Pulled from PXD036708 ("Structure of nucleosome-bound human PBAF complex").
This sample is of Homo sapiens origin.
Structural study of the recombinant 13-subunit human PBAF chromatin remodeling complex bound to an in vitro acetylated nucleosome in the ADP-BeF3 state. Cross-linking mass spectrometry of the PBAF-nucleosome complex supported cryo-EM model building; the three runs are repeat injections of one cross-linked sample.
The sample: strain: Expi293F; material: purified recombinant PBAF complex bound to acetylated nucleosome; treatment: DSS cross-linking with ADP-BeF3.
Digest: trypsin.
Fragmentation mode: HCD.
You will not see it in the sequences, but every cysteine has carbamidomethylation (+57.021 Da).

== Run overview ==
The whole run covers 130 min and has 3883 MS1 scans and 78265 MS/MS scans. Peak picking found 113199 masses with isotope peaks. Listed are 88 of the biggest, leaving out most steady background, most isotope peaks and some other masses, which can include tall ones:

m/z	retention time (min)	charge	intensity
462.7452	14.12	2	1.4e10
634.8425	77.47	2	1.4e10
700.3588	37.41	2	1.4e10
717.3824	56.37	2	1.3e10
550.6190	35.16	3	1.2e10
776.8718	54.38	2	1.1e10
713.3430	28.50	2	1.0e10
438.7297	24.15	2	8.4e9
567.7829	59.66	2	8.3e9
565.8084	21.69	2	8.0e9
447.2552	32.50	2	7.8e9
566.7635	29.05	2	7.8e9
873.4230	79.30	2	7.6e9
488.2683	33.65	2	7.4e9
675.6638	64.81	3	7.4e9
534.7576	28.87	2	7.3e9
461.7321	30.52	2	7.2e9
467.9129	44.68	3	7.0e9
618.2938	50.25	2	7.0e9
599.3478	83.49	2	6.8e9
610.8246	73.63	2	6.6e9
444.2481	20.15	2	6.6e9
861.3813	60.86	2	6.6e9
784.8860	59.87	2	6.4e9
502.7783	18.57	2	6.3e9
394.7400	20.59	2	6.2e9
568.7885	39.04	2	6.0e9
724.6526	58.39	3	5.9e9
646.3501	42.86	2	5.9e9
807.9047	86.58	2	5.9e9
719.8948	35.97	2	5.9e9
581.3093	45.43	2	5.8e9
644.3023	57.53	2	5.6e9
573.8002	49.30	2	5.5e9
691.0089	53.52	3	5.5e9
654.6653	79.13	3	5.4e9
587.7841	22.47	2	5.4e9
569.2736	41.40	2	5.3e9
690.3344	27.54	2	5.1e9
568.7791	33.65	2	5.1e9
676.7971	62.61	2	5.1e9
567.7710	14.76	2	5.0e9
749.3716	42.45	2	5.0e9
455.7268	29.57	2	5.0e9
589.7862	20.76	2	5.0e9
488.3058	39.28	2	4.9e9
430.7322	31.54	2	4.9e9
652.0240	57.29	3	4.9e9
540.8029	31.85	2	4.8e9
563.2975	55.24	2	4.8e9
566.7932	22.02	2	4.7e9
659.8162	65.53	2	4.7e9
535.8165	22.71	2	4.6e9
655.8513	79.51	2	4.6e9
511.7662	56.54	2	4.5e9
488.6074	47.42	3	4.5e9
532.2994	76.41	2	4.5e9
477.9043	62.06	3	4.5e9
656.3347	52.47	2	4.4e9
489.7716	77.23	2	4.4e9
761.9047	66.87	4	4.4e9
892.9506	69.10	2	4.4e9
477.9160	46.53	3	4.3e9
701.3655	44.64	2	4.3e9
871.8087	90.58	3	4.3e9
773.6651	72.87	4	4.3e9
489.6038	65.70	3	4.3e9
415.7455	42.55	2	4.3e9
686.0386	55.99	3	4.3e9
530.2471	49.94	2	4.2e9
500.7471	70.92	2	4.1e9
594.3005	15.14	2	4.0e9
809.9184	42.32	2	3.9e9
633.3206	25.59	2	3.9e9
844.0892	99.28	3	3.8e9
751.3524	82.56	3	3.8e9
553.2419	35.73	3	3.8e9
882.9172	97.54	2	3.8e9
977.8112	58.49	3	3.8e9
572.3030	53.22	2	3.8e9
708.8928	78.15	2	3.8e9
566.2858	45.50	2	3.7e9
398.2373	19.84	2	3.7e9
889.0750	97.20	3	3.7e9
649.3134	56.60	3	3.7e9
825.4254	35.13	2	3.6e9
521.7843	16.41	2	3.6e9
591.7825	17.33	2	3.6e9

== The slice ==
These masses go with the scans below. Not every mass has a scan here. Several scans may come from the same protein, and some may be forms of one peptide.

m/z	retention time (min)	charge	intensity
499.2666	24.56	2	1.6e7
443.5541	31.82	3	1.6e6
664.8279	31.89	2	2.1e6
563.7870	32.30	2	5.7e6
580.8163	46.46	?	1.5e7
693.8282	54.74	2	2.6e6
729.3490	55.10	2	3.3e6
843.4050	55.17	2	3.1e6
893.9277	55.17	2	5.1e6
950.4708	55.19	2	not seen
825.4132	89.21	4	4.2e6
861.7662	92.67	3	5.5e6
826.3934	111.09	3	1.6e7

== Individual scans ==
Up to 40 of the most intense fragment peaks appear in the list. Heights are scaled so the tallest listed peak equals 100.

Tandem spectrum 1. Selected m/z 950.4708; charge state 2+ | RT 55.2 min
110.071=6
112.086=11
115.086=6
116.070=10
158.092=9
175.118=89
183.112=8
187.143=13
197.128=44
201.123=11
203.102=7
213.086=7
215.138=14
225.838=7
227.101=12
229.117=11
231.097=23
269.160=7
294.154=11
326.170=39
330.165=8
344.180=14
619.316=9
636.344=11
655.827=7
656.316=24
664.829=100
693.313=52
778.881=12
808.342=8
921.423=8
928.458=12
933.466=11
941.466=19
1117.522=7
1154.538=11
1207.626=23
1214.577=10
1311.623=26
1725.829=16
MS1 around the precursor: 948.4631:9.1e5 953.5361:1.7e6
Best match: ITEVEPPGRLDSSTQDR (prob. 0.90)
From: Bromodomain-containing protein 7 (BRD7, Q9NPI1)
Matched peaks:
110.071=6 [n/a]
112.086=11 [R-NH3 immonium]
115.086=6 [n/a]
116.070=10 [n/a]
158.092=9 [y1-NH3]
175.118=89 [y1]
183.112=8 [n/a]
187.143=13 [a2]
197.128=44 [b2-H2O]
201.123=11 [EV-CO internal]
203.102=7 [TE-CO internal]
213.086=7 [TE-H2O internal]
215.138=14 [b2]
225.838=7 [n/a]
227.101=12 [EP internal]
229.117=11 [EV internal]
231.097=23 [TE internal]
269.160=7 [n/a]
294.154=11 [n/a]
326.170=39 [b3-H2O]
330.165=8 [TEV internal]
344.180=14 [b3]
619.316=9 [n/a]
636.344=11 [PPGRLD internal]
655.827=7 [y12-H2O²⁺]
656.316=24 [y12-NH3²⁺]
664.829=100 [y12²⁺]
693.313=52 [y6]
778.881=12 [y14²⁺]
808.342=8 [y7]
921.423=8 [y8]
928.458=12 [n/a]
933.466=11 [n/a]
941.466=19 [precursor-H2O²⁺]
1117.522=7 [y10-NH3]
1154.538=11 [n/a]
1207.626=23 [b11]
1214.577=10 [y11-NH3]
1311.623=26 [y12-NH3]
1725.829=16 [b16]

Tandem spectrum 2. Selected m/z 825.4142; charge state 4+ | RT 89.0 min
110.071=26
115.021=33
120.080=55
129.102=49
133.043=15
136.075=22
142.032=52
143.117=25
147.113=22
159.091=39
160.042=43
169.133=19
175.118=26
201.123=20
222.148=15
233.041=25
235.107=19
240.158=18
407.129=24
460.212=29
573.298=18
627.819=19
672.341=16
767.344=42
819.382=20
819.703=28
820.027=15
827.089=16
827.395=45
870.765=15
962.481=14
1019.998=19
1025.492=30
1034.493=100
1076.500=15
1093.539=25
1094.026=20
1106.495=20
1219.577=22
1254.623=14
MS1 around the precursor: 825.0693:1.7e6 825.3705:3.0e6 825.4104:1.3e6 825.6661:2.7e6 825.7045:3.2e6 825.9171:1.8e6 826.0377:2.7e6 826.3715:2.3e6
Best match: AVTNFGVPVEVFDSEEAEIFQKKLDETTR (prob. 0.60); else another sequence or form (prob. 0.40)
From: Bromodomain-containing protein 7 (BRD7, Q9NPI1), if the peptide is right
Matched peaks:
110.071=26 [n/a]
115.021=33 [n/a]
120.080=55 [F immonium]
129.102=49 [n/a]
133.043=15 [n/a]
136.075=22 [n/a]
142.032=52 [n/a]
143.117=25 [a2]
147.113=22 [n/a]
159.091=39 [n/a]
160.042=43 [n/a]
169.133=19 [n/a]
175.118=26 [y1]
201.123=20 [n/a]
222.148=15 [n/a]
233.041=25 [n/a]
235.107=19 [n/a]
240.158=18 [n/a]
407.129=24 [n/a]
460.212=29 [n/a]
573.298=18 [n/a]
627.819=19 [n/a]
672.341=16 [n/a]
767.344=42 [n/a]
819.382=20 [n/a]
819.703=28 [n/a]
820.027=15 [n/a]
827.089=16 [n/a]
827.395=45 [n/a]
870.765=15 [y22³⁺]
962.481=14 [y16²⁺]
1019.998=19 [y17²⁺]
1025.492=30 [n/a]
1034.493=100 [n/a]
1076.500=15 [n/a]
1093.539=25 [n/a]
1094.026=20 [n/a]
1106.495=20 [n/a]
1219.577=22 [n/a]
1254.623=14 [n/a]

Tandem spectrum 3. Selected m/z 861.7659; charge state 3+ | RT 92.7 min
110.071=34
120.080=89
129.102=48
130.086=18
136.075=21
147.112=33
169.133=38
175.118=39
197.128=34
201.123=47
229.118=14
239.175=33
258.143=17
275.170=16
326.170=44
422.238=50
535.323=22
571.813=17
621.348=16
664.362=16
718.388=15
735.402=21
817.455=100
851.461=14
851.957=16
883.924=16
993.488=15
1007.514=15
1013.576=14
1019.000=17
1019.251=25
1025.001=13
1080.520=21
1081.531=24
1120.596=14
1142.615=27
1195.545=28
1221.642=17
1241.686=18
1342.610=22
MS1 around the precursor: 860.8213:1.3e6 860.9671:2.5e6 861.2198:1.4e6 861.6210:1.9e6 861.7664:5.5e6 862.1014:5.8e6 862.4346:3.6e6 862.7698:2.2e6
Best match: KAVTNFGVPVEVFDSEEAEIFQK (prob. 0.99)
From: Bromodomain-containing protein 7 (BRD7, Q9NPI1)
Matched peaks:
110.071=34 [n/a]
120.080=89 [F immonium]
129.102=48 [y1-H2O]
130.086=18 [y1-NH3]
136.075=21 [n/a]
147.112=33 [y1]
169.133=38 [VP-CO internal]
175.118=39 [n/a]
197.128=34 [VP internal]
201.123=47 [VT internal]
229.118=14 [VE internal]
239.175=33 [n/a]
258.143=17 [y2-NH3]
275.170=16 [y2]
326.170=44 [PVE internal]
422.238=50 [y3]
535.323=22 [y4]
571.813=17 [b11²⁺]
621.348=16 [b12²⁺]
664.362=16 [y5]
718.388=15 [b7]
735.402=21 [y6]
817.455=100 [b8]
851.461=14 [n/a]
851.957=16 [n/a]
883.924=16 [y15²⁺]
993.488=15 [y8]
1007.514=15 [n/a]
1013.576=14 [b10]
1019.000=17 [n/a]
1019.251=25 [n/a]
1025.001=13 [b19²⁺]
1080.520=21 [y9]
1081.531=24 [b20²⁺]
1120.596=14 [n/a]
1142.615=27 [b11]
1195.545=28 [y10]
1221.642=17 [n/a]
1241.686=18 [b12]
1342.610=22 [y11]

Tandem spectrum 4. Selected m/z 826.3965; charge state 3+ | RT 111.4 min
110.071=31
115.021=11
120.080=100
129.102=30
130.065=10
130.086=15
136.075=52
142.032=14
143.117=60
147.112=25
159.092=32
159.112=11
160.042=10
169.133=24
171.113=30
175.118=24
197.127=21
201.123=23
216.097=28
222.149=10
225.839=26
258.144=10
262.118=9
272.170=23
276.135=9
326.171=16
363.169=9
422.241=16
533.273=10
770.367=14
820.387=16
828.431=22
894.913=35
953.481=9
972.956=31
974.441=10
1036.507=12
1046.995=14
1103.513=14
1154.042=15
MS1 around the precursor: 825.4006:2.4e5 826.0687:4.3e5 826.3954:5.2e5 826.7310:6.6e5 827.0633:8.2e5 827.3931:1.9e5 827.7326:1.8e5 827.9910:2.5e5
Best match: AVTNFGVPVEVFDSEEAEIFQK with a sodium ion in place of a proton (+21.982 Da); the site is not settled (prob. 0.40); else another sequence or form (prob. 0.60)
From: Bromodomain-containing protein 7 (BRD7, Q9NPI1), if the peptide is right
Matched peaks:
110.071=31 [n/a]
115.021=11 [n/a]
120.080=100 [F immonium]
129.102=30 [y1-H2O]
130.065=10 [n/a]
130.086=15 [y1-NH3]
136.075=52 [n/a]
142.032=14 [n/a]
143.117=60 [a2]
147.112=25 [y1]
159.092=32 [n/a]
159.112=11 [n/a]
160.042=10 [n/a]
169.133=24 [VP-CO internal]
171.113=30 [b2]
175.118=24 [n/a]
197.127=21 [VP internal]
201.123=23 [VT internal]
216.097=28 [TN internal]
222.149=10 [n/a]
225.839=26 [n/a]
258.144=10 [y2-NH3]
262.118=9 [NF internal]
272.170=23 [n/a]
276.135=9 [FQ internal]
326.171=16 [PVE internal]
363.169=9 [n/a]
422.241=16 [y3]
533.273=10 [b5]
770.367=14 [n/a]
820.387=16 [precursor-H2O³⁺]
828.431=22 [n/a]
894.913=35 [y15²⁺]
953.481=9 [n/a]
972.956=31 [y17²⁺]
974.441=10 [n/a]
1036.507=12 [n/a]
1046.995=14 [n/a]
1103.513=14 [y19²⁺]
1154.042=15 [y20²⁺]

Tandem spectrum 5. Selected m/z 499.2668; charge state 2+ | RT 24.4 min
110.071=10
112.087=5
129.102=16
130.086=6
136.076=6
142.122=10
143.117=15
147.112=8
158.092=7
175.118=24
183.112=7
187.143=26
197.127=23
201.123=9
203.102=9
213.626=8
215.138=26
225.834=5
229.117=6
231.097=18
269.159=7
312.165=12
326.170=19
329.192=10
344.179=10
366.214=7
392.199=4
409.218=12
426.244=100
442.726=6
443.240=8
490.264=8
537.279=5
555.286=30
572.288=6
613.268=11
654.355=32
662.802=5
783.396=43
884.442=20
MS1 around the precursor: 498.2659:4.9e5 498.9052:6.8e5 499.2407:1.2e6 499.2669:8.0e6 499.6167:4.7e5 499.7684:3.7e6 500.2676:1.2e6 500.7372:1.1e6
Against scan 1, this peptide measures about 902.41 Da lighter. The peaks in common include that scan's b2, b3 and y1. Moved by the same mass, divided by the ion's charge: that scan's y12²⁺ to 213.626 (y4²⁺ here).
Best match: ITEVEPPGR (prob. 0.99)
From: Bromodomain-containing protein 7 (BRD7, Q9NPI1)
Matched peaks:
110.071=10 [n/a]
112.087=5 [R-NH3 immonium]
129.102=16 [n/a]
130.086=6 [n/a]
136.076=6 [n/a]
142.122=10 [n/a]
143.117=15 [n/a]
147.112=8 [n/a]
158.092=7 [y1-NH3]
175.118=24 [y1]
183.112=7 [n/a]
187.143=26 [a2]
197.127=23 [b2-H2O]
201.123=9 [EV-CO internal]
203.102=9 [TE-CO internal]
213.626=8 [y4²⁺]
215.138=26 [b2]
225.834=5 [n/a]
229.117=6 [EV internal]
231.097=18 [TE internal]
269.159=7 [n/a]
312.165=12 [y3-NH3]
326.170=19 [b3-H2O]
329.192=10 [y3]
344.179=10 [b3]
366.214=7 [n/a]
392.199=4 [y7²⁺]
409.218=12 [y4-NH3]
426.244=100 [y4]
442.726=6 [y8²⁺]
443.240=8 [n/a]
490.264=8 [precursor-H2O²⁺]
537.279=5 [y5-H2O]
555.286=30 [y5]
572.288=6 [b5]
613.268=11 [n/a]
654.355=32 [y6]
662.802=5 [n/a]
783.396=43 [y7]
884.442=20 [y8]

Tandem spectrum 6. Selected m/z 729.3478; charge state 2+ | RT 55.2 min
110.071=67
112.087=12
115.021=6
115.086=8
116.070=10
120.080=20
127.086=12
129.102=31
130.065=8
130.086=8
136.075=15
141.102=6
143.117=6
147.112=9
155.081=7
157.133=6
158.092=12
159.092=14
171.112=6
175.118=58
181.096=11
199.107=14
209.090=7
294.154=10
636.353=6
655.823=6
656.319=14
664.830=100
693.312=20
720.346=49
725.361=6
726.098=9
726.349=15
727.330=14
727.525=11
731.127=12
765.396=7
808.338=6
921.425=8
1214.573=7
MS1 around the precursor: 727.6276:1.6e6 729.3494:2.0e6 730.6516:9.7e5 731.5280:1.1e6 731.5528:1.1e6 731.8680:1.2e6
Relative to scan 1, this peptide measures about 442.25 Da lighter. Shared peaks include scan 1's y1, y6, y7, y8 and y12²⁺. Moved by the same mass: scan 1's b11 to 765.396 (b7 here).
Best match: EPPGRLDSSTQDR (prob. 0.90)
From: Bromodomain-containing protein 7 (BRD7, Q9NPI1)
Matched peaks:
110.071=67 [n/a]
112.087=12 [R-NH3 immonium]
115.021=6 [n/a]
115.086=8 [n/a]
116.070=10 [n/a]
120.080=20 [n/a]
127.086=12 [PG-CO internal]
129.102=31 [n/a]
130.065=8 [n/a]
130.086=8 [n/a]
136.075=15 [n/a]
141.102=6 [n/a]
143.117=6 [n/a]
147.112=9 [n/a]
155.081=7 [PG internal]
157.133=6 [n/a]
158.092=12 [y1-NH3]
159.092=14 [n/a]
171.112=6 [n/a]
175.118=58 [y1]
181.096=11 [n/a]
199.107=14 [a2]
209.090=7 [b2-H2O]
294.154=10 [n/a]
636.353=6 [n/a]
655.823=6 [y12-H2O²⁺]
656.319=14 [y12-NH3²⁺]
664.830=100 [y12²⁺]
693.312=20 [y6]
720.346=49 [precursor-H2O²⁺]
725.361=6 [n/a]
726.098=9 [n/a]
726.349=15 [n/a]
727.330=14 [n/a]
727.525=11 [n/a]
731.127=12 [n/a]
765.396=7 [b7]
808.338=6 [y7]
921.425=8 [y8]
1214.573=7 [y11-NH3]

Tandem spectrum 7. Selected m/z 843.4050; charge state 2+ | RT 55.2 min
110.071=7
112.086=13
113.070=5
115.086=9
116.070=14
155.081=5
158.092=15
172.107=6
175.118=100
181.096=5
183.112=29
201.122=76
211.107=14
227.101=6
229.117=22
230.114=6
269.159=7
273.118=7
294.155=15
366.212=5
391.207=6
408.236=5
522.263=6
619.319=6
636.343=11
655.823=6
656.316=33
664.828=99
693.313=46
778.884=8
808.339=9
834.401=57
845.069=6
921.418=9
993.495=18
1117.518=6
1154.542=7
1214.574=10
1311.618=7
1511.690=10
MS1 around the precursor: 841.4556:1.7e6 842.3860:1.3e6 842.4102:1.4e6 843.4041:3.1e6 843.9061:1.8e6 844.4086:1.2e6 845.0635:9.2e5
Against scan 1, this peptide measures about 214.13 Da lighter. Recurring here: scan 1's y1, y6, y7, y8, y12²⁺ and y14²⁺. Moved by the same mass: that scan's b11 to 993.495 (b9 here), b16 to 1511.690 (b14 here).
Best match: EVEPPGRLDSSTQDR (prob. 0.99)
From: Bromodomain-containing protein 7 (BRD7, Q9NPI1)
Matched peaks:
110.071=7 [n/a]
112.086=13 [R-NH3 immonium]
113.070=5 [n/a]
115.086=9 [n/a]
116.070=14 [n/a]
155.081=5 [PG internal]
158.092=15 [y1-NH3]
172.107=6 [n/a]
175.118=100 [y1]
181.096=5 [n/a]
183.112=29 [n/a]
201.122=76 [a2]
211.107=14 [b2-H2O]
227.101=6 [EP internal]
229.117=22 [b2]
230.114=6 [TQ internal]
269.159=7 [n/a]
273.118=7 [y2-NH3]
294.155=15 [n/a]
366.212=5 [n/a]
391.207=6 [n/a]
408.236=5 [PPGR internal]
522.263=6 [n/a]
619.319=6 [n/a]
636.343=11 [PPGRLD internal]
655.823=6 [y12-H2O²⁺]
656.316=33 [y12-NH3²⁺]
664.828=99 [y12²⁺]
693.313=46 [y6]
778.884=8 [y14²⁺]
808.339=9 [y7]
834.401=57 [precursor-H2O²⁺]
845.069=6 [n/a]
921.418=9 [y8]
993.495=18 [b9]
1117.518=6 [y10-NH3]
1154.542=7 [n/a]
1214.574=10 [y11-NH3]
1311.618=7 [y12-NH3]
1511.690=10 [b14]

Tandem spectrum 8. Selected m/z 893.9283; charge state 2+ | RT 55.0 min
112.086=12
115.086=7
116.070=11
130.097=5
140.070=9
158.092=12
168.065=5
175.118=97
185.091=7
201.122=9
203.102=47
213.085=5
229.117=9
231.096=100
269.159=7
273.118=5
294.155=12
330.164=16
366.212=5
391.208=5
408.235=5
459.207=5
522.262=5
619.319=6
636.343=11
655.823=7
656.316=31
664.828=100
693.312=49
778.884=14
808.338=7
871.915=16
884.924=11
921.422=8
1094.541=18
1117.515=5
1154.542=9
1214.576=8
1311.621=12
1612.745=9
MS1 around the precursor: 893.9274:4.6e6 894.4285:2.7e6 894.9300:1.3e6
Compared with scan 7, the neutral mass is about 101.05 Da heavier. The two peak together, so the shorter may have broken off the longer in the ion source. Recurring here: that scan's y1, y6, y7, y8, y12²⁺ and y14²⁺. Shifted by that mass: scan 7's b2 to 330.164 (b3 here), b9 to 1094.541 (b10 here), b14 to 1612.745 (b15 here).
Best match: TEVEPPGRLDSSTQDR (prob. 0.90)
From: Bromodomain-containing protein 7 (BRD7, Q9NPI1)
Matched peaks:
112.086=12 [R-NH3 immonium]
115.086=7 [n/a]
116.070=11 [n/a]
130.097=5 [n/a]
140.070=9 [n/a]
158.092=12 [y1-NH3]
168.065=5 [n/a]
175.118=97 [y1]
185.091=7 [n/a]
201.122=9 [EV-CO internal]
203.102=47 [a2]
213.085=5 [b2-H2O]
229.117=9 [EV internal]
231.096=100 [b2]
269.159=7 [n/a]
273.118=5 [y2-NH3]
294.155=12 [n/a]
330.164=16 [b3]
366.212=5 [n/a]
391.208=5 [n/a]
408.235=5 [PPGR internal]
459.207=5 [b4]
522.262=5 [n/a]
619.319=6 [n/a]
636.343=11 [PPGRLD internal]
655.823=7 [y12-H2O²⁺]
656.316=31 [y12-NH3²⁺]
664.828=100 [y12²⁺]
693.312=49 [y6]
778.884=14 [y14²⁺]
808.338=7 [y7]
871.915=16 [n/a]
884.924=11 [precursor-H2O²⁺]
921.422=8 [y8]
1094.541=18 [b10]
1117.515=5 [y10-NH3]
1154.542=9 [n/a]
1214.576=8 [y11-NH3]
1311.621=12 [y12-NH3]
1612.745=9 [b15]

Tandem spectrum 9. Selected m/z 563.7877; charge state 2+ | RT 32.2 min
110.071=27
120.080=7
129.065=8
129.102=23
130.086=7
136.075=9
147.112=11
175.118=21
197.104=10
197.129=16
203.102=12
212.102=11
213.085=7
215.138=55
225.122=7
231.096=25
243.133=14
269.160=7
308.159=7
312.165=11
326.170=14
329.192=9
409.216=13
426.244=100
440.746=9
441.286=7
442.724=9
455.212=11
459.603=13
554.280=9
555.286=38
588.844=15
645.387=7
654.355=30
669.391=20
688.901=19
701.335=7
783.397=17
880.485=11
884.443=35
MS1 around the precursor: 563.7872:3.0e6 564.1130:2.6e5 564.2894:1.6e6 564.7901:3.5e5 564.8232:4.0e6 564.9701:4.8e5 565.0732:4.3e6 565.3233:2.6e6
Relative to scan 5, this peptide measures about 129.04 Da heavier. Shared peaks include scan 5's y1, y3, y4, y5, y6, y7, y8 and y8²⁺. Moved by the same mass: scan 5's b5 to 701.335 (b6 here).
Best match: EITEVEPPGR (prob. 0.99)
From: Bromodomain-containing protein 7 (BRD7, Q9NPI1)
Matched peaks:
110.071=27 [n/a]
120.080=7 [n/a]
129.065=8 [n/a]
129.102=23 [n/a]
130.086=7 [n/a]
136.075=9 [n/a]
147.112=11 [n/a]
175.118=21 [y1]
197.104=10 [n/a]
197.129=16 [n/a]
203.102=12 [TE-CO internal]
212.102=11 [n/a]
213.085=7 [TE-H2O internal]
215.138=55 [a2]
225.122=7 [b2-H2O]
231.096=25 [TE internal]
243.133=14 [b2]
269.160=7 [n/a]
308.159=7 [n/a]
312.165=11 [y3-NH3]
326.170=14 [b3-H2O]
329.192=9 [y3]
409.216=13 [y4-NH3]
426.244=100 [y4]
440.746=9 [n/a]
441.286=7 [n/a]
442.724=9 [y8²⁺]
455.212=11 [b4-H2O]
459.603=13 [n/a]
554.280=9 [b5-H2O]
555.286=38 [y5]
588.844=15 [n/a]
645.387=7 [n/a]
654.355=30 [y6]
669.391=20 [n/a]
688.901=19 [n/a]
701.335=7 [b6]
783.397=17 [y7]
880.485=11 [n/a]
884.443=35 [y8]

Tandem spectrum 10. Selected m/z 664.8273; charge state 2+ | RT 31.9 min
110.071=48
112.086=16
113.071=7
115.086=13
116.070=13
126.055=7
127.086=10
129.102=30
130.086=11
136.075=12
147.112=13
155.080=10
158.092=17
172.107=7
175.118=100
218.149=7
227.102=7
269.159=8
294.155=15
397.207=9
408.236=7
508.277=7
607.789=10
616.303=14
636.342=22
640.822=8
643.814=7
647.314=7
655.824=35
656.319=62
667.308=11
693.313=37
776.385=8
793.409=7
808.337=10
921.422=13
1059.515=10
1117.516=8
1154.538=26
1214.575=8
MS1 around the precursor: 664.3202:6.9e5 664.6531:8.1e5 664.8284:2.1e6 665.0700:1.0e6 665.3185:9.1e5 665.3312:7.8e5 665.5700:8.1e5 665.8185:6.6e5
Against scan 6, the neutral mass is about 129.04 Da lighter. Recurring here: scan 6's y1, y6, y7 and y8. Shifted by that mass: scan 6's b7 to 636.342 (b6 here).
Best match: PPGRLDSSTQDR (prob. 0.90)
From: Bromodomain-containing protein 7 (BRD7, Q9NPI1)
Matched peaks:
110.071=48 [n/a]
112.086=16 [R-NH3 immonium]
113.071=7 [n/a]
115.086=13 [n/a]
116.070=13 [n/a]
126.055=7 [n/a]
127.086=10 [PG-CO internal]
129.102=30 [n/a]
130.086=11 [n/a]
136.075=12 [n/a]
147.112=13 [n/a]
155.080=10 [PG internal]
158.092=17 [y1-NH3]
172.107=7 [n/a]
175.118=100 [y1]
218.149=7 [n/a]
227.102=7 [n/a]
269.159=8 [n/a]
294.155=15 [n/a]
397.207=9 [n/a]
408.236=7 [b4]
508.277=7 [n/a]
607.789=10 [y11-NH3²⁺]
616.303=14 [y11²⁺]
636.342=22 [b6]
640.822=8 [n/a]
643.814=7 [n/a]
647.314=7 [n/a]
655.824=35 [precursor-H2O²⁺]
656.319=62 [precursor-NH3²⁺]
667.308=11 [n/a]
693.313=37 [y6]
776.385=8 [n/a]
793.409=7 [n/a]
808.337=10 [y7]
921.422=13 [y8]
1059.515=10 [y9-H2O]
1117.516=8 [y10-NH3]
1154.538=26 [b11]
1214.575=8 [y11-NH3]

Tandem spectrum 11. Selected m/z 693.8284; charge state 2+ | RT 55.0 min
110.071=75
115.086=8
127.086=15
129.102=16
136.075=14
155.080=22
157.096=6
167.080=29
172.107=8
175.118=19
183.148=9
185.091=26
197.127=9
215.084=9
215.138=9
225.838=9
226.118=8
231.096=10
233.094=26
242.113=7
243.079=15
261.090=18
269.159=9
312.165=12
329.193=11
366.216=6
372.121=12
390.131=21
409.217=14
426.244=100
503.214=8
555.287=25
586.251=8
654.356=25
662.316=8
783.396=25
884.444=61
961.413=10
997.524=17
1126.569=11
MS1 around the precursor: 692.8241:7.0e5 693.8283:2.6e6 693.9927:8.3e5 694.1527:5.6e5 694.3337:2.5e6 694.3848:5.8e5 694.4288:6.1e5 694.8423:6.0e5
Relative to scan 9, the neutral mass is about 260.08 Da heavier. Shared peaks include that scan's y1, y3, y4, y5, y6, y7 and y8. Moved by the same mass: scan 9's b2 to 503.214 (b4 here), b6 to 961.413 (b8 here).
Best match: EMEITEVEPPGR (prob. 0.99)
From: Bromodomain-containing protein 7 (BRD7, Q9NPI1)
Matched peaks:
110.071=75 [n/a]
115.086=8 [n/a]
127.086=15 [PG-CO internal]
129.102=16 [n/a]
136.075=14 [n/a]
155.080=22 [PG internal]
157.096=6 [n/a]
167.080=29 [n/a]
172.107=8 [n/a]
175.118=19 [y1]
183.148=9 [n/a]
185.091=26 [n/a]
197.127=9 [IT-H2O internal]
215.084=9 [n/a]
215.138=9 [IT internal]
225.838=9 [n/a]
226.118=8 [n/a]
231.096=10 [TE internal]
233.094=26 [a2]
242.113=7 [n/a]
243.079=15 [b2-H2O]
261.090=18 [b2]
269.159=9 [n/a]
312.165=12 [y3-NH3]
329.193=11 [y3]
366.216=6 [n/a]
372.121=12 [b3-H2O]
390.131=21 [b3]
409.217=14 [y4-NH3]
426.244=100 [y4]
503.214=8 [b4]
555.287=25 [y5]
586.251=8 [b5-H2O]
654.356=25 [y6]
662.316=8 [n/a]
783.396=25 [y7]
884.444=61 [y8]
961.413=10 [b8]
997.524=17 [y9]
1126.569=11 [y10]

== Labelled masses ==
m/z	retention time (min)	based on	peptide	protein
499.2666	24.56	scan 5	ITEVEPPGR	BRD7
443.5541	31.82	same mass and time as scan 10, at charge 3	PPGRLDSSTQDR	BRD7
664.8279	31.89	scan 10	PPGRLDSSTQDR	BRD7
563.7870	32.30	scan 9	EITEVEPPGR	BRD7
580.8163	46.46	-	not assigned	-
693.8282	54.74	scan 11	EMEITEVEPPGR	BRD7
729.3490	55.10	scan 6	EPPGRLDSSTQDR	BRD7
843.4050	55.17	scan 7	EVEPPGRLDSSTQDR	BRD7
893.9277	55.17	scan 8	TEVEPPGRLDSSTQDR	BRD7
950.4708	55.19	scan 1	ITEVEPPGRLDSSTQDR	BRD7
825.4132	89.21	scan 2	AVTNFGVPVEVFDSEEAEIFQKKLDETTR (uncertain)	BRD7, if the peptide is right
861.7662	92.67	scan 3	KAVTNFGVPVEVFDSEEAEIFQK	BRD7
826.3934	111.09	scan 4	AVTNFGVPVEVFDSEEAEIFQK and a sodium ion in place of a proton (+21.982 Da), position not fixed by the fragments (only a guess)	BRD7, if the peptide is right

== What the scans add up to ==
- Scans 1, 3, 5, 6, 7, 8, 9, 10 and 11: 9 peptides of Bromodomain-containing protein 7 (BRD7, Q9NPI1). These scans cover residues 498-517 and 522-544 of its 651 residues. Scans 2 and 4 may belong here too.